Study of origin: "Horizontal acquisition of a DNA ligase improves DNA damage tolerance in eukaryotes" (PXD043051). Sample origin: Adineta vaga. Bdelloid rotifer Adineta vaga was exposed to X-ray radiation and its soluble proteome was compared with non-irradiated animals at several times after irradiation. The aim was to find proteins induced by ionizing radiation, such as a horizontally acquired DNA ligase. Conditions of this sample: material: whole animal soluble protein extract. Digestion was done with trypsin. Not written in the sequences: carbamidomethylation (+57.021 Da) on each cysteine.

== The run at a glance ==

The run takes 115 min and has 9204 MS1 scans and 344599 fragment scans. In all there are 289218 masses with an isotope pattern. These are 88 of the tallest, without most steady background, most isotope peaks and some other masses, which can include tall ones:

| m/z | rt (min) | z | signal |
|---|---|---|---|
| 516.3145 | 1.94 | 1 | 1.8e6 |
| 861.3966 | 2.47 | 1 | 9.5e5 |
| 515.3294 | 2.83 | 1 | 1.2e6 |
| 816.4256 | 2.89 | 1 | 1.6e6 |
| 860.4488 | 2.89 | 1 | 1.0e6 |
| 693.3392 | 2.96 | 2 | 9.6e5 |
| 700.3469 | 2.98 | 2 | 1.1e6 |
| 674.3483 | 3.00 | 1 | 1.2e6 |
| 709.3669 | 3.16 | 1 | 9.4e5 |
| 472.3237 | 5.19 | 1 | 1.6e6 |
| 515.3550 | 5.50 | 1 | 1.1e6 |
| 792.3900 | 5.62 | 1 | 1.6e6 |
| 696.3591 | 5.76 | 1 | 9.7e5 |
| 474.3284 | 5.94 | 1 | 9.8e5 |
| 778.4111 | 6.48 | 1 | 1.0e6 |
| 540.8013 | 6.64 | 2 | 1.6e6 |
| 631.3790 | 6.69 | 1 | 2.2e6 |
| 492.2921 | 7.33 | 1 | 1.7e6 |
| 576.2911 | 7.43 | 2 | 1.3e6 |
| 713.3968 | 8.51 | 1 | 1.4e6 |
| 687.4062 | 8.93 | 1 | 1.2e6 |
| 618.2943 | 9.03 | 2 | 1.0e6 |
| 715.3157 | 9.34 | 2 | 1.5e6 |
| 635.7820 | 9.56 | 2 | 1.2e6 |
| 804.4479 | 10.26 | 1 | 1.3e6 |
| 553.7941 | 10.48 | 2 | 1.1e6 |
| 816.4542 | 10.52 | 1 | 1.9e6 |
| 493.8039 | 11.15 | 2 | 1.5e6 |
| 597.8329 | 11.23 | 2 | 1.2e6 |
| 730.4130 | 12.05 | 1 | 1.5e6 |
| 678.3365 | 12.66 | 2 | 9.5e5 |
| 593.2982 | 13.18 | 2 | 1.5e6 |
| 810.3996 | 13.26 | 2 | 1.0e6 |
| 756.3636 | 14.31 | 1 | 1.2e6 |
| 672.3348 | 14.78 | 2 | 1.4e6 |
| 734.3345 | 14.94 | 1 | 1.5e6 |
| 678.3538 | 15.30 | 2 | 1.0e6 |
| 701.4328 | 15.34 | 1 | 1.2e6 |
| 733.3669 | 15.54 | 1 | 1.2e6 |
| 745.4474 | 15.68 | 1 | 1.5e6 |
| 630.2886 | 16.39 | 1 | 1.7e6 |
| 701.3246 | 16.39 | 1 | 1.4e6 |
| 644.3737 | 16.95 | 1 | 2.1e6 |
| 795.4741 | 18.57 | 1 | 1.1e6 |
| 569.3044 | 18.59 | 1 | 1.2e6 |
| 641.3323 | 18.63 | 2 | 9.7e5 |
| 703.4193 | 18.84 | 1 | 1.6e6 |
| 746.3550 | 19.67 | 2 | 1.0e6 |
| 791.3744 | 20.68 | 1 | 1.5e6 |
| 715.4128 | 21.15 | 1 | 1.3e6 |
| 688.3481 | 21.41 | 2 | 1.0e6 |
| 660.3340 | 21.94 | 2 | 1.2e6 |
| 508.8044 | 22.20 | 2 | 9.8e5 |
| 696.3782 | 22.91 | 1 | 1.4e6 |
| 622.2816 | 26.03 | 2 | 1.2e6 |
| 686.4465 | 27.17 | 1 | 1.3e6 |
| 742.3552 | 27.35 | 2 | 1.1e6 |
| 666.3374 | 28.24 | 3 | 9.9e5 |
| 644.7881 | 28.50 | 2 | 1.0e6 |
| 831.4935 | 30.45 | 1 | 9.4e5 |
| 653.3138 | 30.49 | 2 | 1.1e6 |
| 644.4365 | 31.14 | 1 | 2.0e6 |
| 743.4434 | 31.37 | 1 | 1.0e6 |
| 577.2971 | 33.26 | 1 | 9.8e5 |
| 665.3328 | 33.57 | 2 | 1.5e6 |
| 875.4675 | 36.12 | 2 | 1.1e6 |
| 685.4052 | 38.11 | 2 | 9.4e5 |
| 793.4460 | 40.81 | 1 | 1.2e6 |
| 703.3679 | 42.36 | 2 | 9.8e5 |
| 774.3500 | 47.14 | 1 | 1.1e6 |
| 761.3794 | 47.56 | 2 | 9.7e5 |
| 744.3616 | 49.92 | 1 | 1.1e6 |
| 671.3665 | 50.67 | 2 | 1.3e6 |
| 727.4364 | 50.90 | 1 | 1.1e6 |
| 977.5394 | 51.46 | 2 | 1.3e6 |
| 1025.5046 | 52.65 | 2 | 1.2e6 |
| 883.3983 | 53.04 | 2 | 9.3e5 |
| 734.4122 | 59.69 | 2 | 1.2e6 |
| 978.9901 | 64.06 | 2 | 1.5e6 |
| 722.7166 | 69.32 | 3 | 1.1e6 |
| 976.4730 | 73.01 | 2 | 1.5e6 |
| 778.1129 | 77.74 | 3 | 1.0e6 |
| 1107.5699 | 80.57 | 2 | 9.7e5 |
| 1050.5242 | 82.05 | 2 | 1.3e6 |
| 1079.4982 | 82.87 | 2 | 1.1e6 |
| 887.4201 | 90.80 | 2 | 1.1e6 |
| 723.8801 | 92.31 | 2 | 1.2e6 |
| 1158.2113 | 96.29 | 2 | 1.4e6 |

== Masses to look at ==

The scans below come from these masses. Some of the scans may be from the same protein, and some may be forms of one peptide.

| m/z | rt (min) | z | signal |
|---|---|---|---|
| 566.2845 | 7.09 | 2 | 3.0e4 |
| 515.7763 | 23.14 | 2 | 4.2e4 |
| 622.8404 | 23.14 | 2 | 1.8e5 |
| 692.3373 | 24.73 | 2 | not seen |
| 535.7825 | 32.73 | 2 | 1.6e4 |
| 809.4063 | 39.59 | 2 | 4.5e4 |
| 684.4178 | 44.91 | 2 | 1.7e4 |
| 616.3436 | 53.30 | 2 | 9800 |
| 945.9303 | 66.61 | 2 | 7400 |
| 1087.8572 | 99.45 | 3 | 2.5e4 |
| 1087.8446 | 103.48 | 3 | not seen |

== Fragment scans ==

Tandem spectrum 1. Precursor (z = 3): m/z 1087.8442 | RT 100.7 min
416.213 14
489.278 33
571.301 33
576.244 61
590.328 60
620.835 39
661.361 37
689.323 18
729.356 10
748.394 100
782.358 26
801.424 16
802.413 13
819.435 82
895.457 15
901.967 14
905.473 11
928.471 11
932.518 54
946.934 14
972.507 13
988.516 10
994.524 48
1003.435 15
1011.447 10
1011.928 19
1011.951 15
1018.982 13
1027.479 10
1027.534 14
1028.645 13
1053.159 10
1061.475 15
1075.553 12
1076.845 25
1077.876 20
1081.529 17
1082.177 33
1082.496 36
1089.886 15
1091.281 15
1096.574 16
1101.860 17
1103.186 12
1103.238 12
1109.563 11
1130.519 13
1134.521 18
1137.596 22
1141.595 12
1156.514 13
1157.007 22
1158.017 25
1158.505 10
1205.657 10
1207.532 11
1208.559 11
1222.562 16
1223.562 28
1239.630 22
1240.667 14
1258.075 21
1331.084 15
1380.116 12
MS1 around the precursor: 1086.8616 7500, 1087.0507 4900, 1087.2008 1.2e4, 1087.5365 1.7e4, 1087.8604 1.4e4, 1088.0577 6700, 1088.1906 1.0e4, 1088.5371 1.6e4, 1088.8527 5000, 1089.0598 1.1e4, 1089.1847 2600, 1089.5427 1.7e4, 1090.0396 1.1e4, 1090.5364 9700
Candidate: HDSSILDLVFIMDCTGSMGSYIASATNSIR, probability 90%
Protein: VWFA domain-containing protein (JYZ213_LOCUS9945, A0A819HP21, Adineta steineri)
Explained peaks: y4 = 489.278, y5 = 590.328, y6 = 661.361, y7 = 748.394, y8 = 819.435, y9 = 932.518, y12 = 1239.630, y14²⁺ = 729.356, y19²⁺ = 1011.447, b11 = 1240.667, b11²⁺ = 620.835, b18²⁺ = 1011.951, y8-H2O = 801.424, y8-NH3 = 802.413, b10-H2O = 1109.563, b21-H2O²⁺ = 1156.514, parent-NH3³⁺ = 1082.177, b21-H2O²⁺ M+1 = 1157.007
Looks chimeric with: NYDGDVQSDIVAQGYGSLGLMSSVLICPDGK/3 at m/z 1086.85, with y4 = 416.213, y5 = 576.244, y9 = 988.516, y10 = 1075.553

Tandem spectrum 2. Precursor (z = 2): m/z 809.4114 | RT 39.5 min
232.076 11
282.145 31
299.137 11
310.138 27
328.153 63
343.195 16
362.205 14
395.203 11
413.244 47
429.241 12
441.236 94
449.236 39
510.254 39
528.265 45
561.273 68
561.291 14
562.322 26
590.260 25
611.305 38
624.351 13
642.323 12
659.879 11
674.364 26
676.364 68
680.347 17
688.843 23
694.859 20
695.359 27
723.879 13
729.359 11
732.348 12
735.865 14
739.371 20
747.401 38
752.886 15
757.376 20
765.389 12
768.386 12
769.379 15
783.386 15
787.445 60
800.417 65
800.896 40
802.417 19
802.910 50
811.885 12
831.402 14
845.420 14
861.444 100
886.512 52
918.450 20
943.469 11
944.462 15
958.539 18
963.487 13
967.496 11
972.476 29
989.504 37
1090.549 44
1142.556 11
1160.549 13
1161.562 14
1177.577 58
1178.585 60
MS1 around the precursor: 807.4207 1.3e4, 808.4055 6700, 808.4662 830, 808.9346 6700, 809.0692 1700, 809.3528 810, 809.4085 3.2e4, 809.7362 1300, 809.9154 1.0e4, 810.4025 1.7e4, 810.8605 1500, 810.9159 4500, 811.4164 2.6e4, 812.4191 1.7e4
Candidate: unknown
Several fragments fit a peptide of similar m/z: IQTGTCAVLITGNNR/2 at m/z 809.42, with b3 = 343.195, y5 = 561.273, y7 = 787.445, b8 = 831.402, y8 = 886.512

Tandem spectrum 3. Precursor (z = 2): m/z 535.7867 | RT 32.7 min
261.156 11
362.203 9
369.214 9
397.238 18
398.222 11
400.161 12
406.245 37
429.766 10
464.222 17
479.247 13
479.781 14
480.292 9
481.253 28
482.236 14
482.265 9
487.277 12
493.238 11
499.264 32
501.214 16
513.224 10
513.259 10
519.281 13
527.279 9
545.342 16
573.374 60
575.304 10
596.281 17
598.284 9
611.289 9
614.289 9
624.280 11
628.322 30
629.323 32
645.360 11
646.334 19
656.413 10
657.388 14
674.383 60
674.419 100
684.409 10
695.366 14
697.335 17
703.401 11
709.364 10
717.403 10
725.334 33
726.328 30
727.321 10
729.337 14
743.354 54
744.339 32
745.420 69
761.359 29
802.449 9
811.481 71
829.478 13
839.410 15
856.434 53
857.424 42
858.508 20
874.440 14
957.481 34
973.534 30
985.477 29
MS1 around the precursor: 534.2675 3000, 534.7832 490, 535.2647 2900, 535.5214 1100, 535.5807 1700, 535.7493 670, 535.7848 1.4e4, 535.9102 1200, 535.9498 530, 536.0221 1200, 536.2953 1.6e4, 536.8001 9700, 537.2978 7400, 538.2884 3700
Candidate: unknown

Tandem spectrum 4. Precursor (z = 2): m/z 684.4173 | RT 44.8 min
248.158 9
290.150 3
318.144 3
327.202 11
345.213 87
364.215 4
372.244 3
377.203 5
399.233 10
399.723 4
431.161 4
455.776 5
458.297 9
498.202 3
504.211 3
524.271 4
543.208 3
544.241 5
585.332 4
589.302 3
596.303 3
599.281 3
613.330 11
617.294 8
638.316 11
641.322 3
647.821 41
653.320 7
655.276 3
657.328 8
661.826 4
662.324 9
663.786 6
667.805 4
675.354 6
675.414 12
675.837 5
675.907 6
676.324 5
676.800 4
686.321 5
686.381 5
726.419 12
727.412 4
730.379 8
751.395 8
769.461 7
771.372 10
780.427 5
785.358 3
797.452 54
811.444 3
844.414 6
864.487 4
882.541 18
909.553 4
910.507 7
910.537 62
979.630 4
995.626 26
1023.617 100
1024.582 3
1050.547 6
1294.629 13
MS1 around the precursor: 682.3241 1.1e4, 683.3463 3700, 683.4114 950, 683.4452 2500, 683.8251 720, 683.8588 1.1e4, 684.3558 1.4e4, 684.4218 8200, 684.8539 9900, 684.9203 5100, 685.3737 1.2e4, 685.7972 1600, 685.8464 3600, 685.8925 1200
Candidate: RVVEEIAIIPTK, probability 99%
Protein: Small ribosomal subunit protein eS17 (EDS130_LOCUS29502, A0A815BZB1, Adineta ricciae)
Explained peaks: y2 = 248.158, y3 = 345.213, y4 = 458.297, b5 = 613.330, b6 = 726.419, b7 = 797.452, b7²⁺ = 399.233, b8 = 910.537, b8²⁺ = 455.776, b9 = 1023.617, y3-H2O = 327.202, b5-NH3 = 596.303, b7-NH3 = 780.427, a5 = 585.332, a7 = 769.461, a8 = 882.541, a9 = 995.626, parent-H2O²⁺ = 675.414, parent-NH3²⁺ = 675.907

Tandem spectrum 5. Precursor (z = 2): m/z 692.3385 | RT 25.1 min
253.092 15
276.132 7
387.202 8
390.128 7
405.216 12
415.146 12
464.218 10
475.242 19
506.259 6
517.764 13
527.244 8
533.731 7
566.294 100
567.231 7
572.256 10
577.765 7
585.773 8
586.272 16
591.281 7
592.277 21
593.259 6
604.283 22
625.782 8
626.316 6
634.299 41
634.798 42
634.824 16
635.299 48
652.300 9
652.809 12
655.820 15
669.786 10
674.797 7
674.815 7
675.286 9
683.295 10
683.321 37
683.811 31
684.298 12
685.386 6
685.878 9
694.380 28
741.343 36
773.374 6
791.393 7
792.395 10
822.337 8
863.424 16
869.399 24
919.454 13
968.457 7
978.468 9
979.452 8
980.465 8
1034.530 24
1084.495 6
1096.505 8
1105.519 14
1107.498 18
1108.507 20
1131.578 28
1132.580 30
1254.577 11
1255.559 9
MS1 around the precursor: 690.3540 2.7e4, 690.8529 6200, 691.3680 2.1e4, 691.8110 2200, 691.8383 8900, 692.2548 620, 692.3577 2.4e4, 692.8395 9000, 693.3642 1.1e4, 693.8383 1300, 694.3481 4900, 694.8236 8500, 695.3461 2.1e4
Candidate: DHPPQDATFVTR, probability 90%
Protein: VWFA domain-containing protein (JYZ213_LOCUS9945, A0A819HP21, Adineta steineri)
Explained peaks: y6 = 694.380, y7²⁺ = 405.216, y9 = 1034.530, y9²⁺ = 517.764, y10 = 1131.578, y10²⁺ = 566.294, y11²⁺ = 634.824, b2 = 253.092, b10 = 1108.507, y7-H2O = 791.393, y7-NH3 = 792.395, y8-H2O = 919.454, y11-NH3²⁺ = 626.316, parent-H2O²⁺ = 683.321, y10 M+1 = 1132.580
Looks chimeric with: KFEDATVQADMK/2 at m/z 691.84, with y4 = 464.218, b5 = 591.281, y5 = 592.277, y8 = 863.424, b10 = 1105.519, y10 = 1107.498

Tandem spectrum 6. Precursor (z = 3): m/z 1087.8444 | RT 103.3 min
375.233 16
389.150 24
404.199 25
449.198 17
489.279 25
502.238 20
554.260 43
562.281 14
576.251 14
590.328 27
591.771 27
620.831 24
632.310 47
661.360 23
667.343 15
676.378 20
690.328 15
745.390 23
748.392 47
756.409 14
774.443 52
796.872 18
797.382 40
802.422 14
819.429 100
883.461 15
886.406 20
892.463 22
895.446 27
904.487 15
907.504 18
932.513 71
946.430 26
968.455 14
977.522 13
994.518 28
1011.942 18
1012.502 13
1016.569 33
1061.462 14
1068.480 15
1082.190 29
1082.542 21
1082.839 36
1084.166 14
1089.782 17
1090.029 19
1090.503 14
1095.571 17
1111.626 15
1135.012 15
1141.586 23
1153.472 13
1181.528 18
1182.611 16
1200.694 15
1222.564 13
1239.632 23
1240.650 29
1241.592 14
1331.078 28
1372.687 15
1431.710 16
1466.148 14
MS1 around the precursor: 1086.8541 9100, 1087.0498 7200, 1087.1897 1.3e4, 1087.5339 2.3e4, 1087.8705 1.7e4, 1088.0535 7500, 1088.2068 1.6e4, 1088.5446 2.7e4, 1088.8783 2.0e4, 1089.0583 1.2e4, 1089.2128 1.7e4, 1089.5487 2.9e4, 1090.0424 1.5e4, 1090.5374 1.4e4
Same precursor as scan 1, but 3 min later. Recurring here: that scan's b18²⁺, y4, y5, y6, y7, y8, y9 and y12.
Candidate: HDSSILDLVFIMDCTGSMGSYIASATNSIR, probability 90%
Protein: VWFA domain-containing protein (JYZ213_LOCUS9945, A0A819HP21, Adineta steineri)
Explained peaks: y3 = 375.233, y4 = 489.279, y5 = 590.328, y6 = 661.360, y7 = 748.392, y8 = 819.429, y9 = 932.513, y10 = 1095.571, y11 = 1182.611, y12 = 1239.632, b11 = 1240.650, b11²⁺ = 620.831, b17²⁺ = 946.430, b18²⁺ = 1011.942

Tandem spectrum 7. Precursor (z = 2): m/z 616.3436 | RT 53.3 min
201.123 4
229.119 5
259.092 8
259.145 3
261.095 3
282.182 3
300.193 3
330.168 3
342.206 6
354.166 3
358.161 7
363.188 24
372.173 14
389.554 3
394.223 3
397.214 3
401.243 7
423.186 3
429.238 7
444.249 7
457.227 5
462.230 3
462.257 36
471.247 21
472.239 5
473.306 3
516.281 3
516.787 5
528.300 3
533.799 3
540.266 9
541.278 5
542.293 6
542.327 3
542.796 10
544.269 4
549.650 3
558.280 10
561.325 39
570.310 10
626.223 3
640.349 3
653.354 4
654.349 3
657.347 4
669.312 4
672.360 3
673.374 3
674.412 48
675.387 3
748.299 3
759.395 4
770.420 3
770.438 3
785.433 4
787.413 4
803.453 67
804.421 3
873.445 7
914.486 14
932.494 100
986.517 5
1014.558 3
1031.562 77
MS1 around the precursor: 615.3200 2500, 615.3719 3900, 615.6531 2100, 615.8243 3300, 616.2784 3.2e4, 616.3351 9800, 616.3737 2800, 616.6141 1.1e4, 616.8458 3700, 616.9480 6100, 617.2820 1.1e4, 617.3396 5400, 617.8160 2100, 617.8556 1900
Candidate: SIVEEIVVSEK, probability 99%
Protein: VWFA domain-containing protein (JYZ213_LOCUS9945, A0A819HP21, Adineta steineri)
Explained peaks: y3 = 363.188, y4 = 462.257, y5 = 561.325, y6 = 674.412, y7 = 803.453, y8 = 932.494, y9 = 1031.562, y9²⁺ = 516.281, b2 = 201.123, b3 = 300.193, b4 = 429.238, b5 = 558.280, b7 = 770.438, y4-H2O = 444.249, y7-H2O = 785.433, y8-H2O = 914.486, b3-H2O = 282.182, b5-H2O = 540.266, b6-H2O = 653.354, a4 = 401.243, int(VE) = 229.119, int(EE) = 259.092, int(IVE) = 342.206, int(VEE) = 358.161, int(IVEE) = 471.247

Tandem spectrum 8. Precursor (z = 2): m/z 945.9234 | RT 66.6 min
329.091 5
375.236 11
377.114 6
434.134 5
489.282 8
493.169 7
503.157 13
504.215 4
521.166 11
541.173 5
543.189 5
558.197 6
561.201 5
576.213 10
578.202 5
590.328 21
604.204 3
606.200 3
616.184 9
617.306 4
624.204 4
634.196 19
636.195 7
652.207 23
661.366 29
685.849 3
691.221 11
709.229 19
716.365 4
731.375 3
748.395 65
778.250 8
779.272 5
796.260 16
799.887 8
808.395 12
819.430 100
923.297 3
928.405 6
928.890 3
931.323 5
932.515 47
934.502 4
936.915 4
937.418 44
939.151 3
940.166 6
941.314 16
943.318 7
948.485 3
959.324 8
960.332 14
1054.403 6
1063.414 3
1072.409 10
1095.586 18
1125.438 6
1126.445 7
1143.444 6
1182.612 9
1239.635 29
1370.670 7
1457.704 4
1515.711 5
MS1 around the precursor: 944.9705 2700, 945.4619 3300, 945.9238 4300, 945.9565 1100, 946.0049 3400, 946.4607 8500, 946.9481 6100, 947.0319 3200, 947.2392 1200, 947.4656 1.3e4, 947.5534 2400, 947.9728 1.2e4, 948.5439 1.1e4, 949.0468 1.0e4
Relative to scan 1, this peptide measures about 1370.68 Da lighter. Shared peaks include scan 1's y4, y5, y6, y7, y8, y9 and y12.
Candidate: DCTGSMGSYIASATNSIR, probability 99%
Protein: VWFA domain-containing protein (JYZ213_LOCUS9945, A0A819HP21, Adineta steineri)
Explained peaks: y3 = 375.236, y4 = 489.282, y5 = 590.328, y6 = 661.366, y7 = 748.395, y8 = 819.430, y9 = 932.515, y10 = 1095.586, y11 = 1182.612, y12 = 1239.635, y13 = 1370.670, y14 = 1457.704, y16²⁺ = 808.395, b3 = 377.114, b4 = 434.134, b5 = 521.166, b6 = 652.207, b7 = 709.229, b8 = 796.260, b9 = 959.324, b10 = 1072.409, b11 = 1143.444, y7-NH3 = 731.375, b5-H2O = 503.157, b6-H2O = 634.196, b7-H2O = 691.221, b8-H2O = 778.250, b9-H2O = 941.314, b10-H2O = 1054.403, b11-H2O = 1125.438, a5 = 493.169, a9 = 931.323, parent-H2O²⁺ = 936.915, b11-H2O M+1 = 1126.445

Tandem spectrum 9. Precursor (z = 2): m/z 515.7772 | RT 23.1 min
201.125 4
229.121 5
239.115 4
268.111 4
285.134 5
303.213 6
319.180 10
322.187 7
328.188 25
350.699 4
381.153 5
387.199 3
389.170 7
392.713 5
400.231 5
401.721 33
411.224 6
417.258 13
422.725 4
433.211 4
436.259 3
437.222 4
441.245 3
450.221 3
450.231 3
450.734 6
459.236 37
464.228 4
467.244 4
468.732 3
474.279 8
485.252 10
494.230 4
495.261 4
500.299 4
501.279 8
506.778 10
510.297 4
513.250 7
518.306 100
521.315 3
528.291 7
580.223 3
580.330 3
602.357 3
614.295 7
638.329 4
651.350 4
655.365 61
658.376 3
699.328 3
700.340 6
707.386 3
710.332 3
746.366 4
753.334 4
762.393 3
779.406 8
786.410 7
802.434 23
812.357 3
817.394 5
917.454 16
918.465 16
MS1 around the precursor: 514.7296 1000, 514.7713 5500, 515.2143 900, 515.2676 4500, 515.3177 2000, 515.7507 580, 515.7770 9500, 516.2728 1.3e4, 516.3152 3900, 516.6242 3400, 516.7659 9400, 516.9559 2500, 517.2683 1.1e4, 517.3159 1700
Candidate: LDFHTNKR, probability 99%
Protein: Small ribosomal subunit protein eS17 (EDS130_LOCUS29502, A0A815BZB1, Adineta ricciae)
Explained peaks: y2 = 303.213, y3 = 417.258, y4 = 518.306, y5 = 655.365, y5²⁺ = 328.188, y6 = 802.434, y6²⁺ = 401.721, y7 = 917.454, y7²⁺ = 459.236, b2 = 229.121, b4 = 513.250, b5 = 614.295, y3-NH3 = 400.231, y4-H2O = 500.299, y4-NH3 = 501.279, y5-H2O²⁺ = 319.180, y6-H2O²⁺ = 392.713, y7-H2O²⁺ = 450.231, b6-H2O = 710.332, a2 = 201.125, a4 = 485.252, parent-H2O²⁺ = 506.778, int(HT) = 239.115, int(FH) = 285.134, y7 M+1 = 918.465

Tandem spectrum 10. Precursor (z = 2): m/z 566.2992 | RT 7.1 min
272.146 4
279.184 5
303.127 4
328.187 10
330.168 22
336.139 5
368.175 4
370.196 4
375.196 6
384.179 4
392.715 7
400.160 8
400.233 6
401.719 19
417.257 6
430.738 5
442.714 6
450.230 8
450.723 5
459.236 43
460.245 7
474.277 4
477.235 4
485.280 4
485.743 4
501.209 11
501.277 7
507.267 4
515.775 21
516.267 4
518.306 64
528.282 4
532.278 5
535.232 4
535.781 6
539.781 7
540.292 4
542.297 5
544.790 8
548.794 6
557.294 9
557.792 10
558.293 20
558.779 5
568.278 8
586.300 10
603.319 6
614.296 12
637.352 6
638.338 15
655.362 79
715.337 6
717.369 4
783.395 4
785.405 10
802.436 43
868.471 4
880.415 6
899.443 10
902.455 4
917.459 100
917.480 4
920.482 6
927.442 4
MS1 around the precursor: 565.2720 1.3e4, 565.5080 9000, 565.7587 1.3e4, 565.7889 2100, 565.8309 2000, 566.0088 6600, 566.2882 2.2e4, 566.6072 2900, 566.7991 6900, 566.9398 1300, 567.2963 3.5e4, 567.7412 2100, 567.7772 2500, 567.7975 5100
Relative to scan 9, the neutral mass is about 101.04 Da heavier. Shared peaks include that scan's y3, y4, y5, y5²⁺, y6, y6²⁺, y7 and y7²⁺. Moved by the same mass: scan 9's b2 to 330.168 (b3 here), b4 to 614.296 (b5 here), b5 to 715.337 (b6 here).
Candidate: TLDFHTNKR, probability 99%
Protein: Small ribosomal subunit protein eS17 (EDS130_LOCUS29502, A0A815BZB1, Adineta ricciae)
Explained peaks: y3 = 417.257, y4 = 518.306, y5 = 655.362, y5²⁺ = 328.187, y6 = 802.436, y6²⁺ = 401.719, y7 = 917.459, y7²⁺ = 459.236, y8²⁺ = 515.775, b3 = 330.168, b4 = 477.235, b5 = 614.296, b6 = 715.337, y3-NH3 = 400.233, y4-NH3 = 501.277, y5-H2O = 637.352, y5-NH3 = 638.338, y6-NH3 = 785.405, y6-H2O²⁺ = 392.715, y7-H2O = 899.443, y7-H2O²⁺ = 450.230, y7-NH3²⁺ = 450.723, y8-NH3²⁺ = 507.267, a5 = 586.300, parent-H2O²⁺ = 557.294, parent-NH3²⁺ = 557.792, int(DFH) = 400.160, int(DFHT) = 501.209

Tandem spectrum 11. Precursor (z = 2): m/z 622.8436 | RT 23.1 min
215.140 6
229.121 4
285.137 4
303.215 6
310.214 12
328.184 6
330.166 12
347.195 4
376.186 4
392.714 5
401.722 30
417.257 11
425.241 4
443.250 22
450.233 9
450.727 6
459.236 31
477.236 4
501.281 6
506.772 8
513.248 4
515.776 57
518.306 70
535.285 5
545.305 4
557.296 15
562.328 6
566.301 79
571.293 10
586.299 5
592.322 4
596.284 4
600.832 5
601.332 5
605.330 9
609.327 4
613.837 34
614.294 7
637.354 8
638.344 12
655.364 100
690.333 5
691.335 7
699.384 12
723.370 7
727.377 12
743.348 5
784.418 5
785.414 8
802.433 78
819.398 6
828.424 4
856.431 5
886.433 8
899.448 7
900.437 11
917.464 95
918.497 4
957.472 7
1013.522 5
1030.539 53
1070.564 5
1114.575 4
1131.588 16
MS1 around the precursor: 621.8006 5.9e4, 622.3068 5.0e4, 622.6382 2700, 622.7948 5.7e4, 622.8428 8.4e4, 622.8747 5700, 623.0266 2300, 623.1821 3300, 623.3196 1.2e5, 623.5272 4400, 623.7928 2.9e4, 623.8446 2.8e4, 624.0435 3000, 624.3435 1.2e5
Against scan 10, the neutral mass is about 113.09 Da heavier. Recurring here: that scan's y4, y5, y5²⁺, y6, y6²⁺, y7, y7²⁺ and y8²⁺. Moved by the same mass: that scan's b3 to 443.250 (b4 here), b5 to 727.377 (b6 here), b6 to 828.424 (b7 here).
Candidate: LTLDFHTNKR, probability 99%
Protein: Small ribosomal subunit protein eS17 (EDS130_LOCUS29502, A0A815BZB1, Adineta ricciae)
Explained peaks: y2 = 303.215, y3 = 417.257, y4 = 518.306, y5 = 655.364, y5²⁺ = 328.184, y6 = 802.433, y6²⁺ = 401.722, y7 = 917.464, y7²⁺ = 459.236, y8 = 1030.539, y8²⁺ = 515.776, y9 = 1131.588, y9²⁺ = 566.301, b2 = 215.140, b4 = 443.250, b6 = 727.377, b7 = 828.424, b9 = 1070.564, y4-NH3 = 501.281, y5-H2O = 637.354, y5-NH3 = 638.344, y6-H2O = 784.418, y6-NH3 = 785.414, y6-H2O²⁺ = 392.714, y7-H2O = 899.448, y7-NH3 = 900.437, y7-H2O²⁺ = 450.233, y8-NH3 = 1013.522, y8-H2O²⁺ = 506.772, y9-NH3 = 1114.575, y9-H2O²⁺ = 557.296, b3-H2O = 310.214, b4-H2O = 425.241, a6 = 699.384, parent-H2O²⁺ = 613.837, int(LD) = 229.121, int(FH) = 285.137, int(TLD) = 330.166, int(LDF) = 376.186, int(TLDF) = 477.236, int(LDFH) = 513.248
Looks chimeric with: ASEAYNYVAEK/2 at m/z 622.80, with y3 = 347.195, y5 = 609.327, y6 = 723.370, y7 = 886.433, y8 = 957.472

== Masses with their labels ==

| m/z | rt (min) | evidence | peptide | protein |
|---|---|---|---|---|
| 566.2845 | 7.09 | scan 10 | TLDFHTNKR | Small ribosomal subunit protein eS17 (A0A815BZB1) |
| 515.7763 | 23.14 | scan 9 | LDFHTNKR | Small ribosomal subunit protein eS17 (A0A815BZB1) |
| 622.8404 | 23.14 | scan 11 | LTLDFHTNKR | Small ribosomal subunit protein eS17 (A0A815BZB1) |
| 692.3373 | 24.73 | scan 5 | DHPPQDATFVTR | VWFA domain-containing protein (A0A819HP21) |
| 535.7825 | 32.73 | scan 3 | unknown | - |
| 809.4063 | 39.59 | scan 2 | unknown | - |
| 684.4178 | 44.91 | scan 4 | RVVEEIAIIPTK | Small ribosomal subunit protein eS17 (A0A815BZB1) |
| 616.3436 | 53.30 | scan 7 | SIVEEIVVSEK | VWFA domain-containing protein (A0A819HP21) |
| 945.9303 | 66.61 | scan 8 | DCTGSMGSYIASATNSIR | VWFA domain-containing protein (A0A819HP21) |
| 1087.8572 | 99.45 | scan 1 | HDSSILDLVFIMDCTGSMGSYIASATNSIR | VWFA domain-containing protein (A0A819HP21) |
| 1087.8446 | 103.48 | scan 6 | HDSSILDLVFIMDCTGSMGSYIASATNSIR | VWFA domain-containing protein (A0A819HP21) |

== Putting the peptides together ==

- Scans 1, 5, 6, 7 and 8: 4 peptides of VWFA domain-containing protein (JYZ213_LOCUS9945, A0A819HP21, Adineta steineri). These scans cover residues 18-58 and 70-81 of its 344 residues.
- Scans 4, 9, 10 and 11: 4 peptides of Small ribosomal subunit protein eS17 (EDS130_LOCUS29502, A0A815BZB1, Adineta ricciae). These scans cover residues 24-44 of its 152 residues.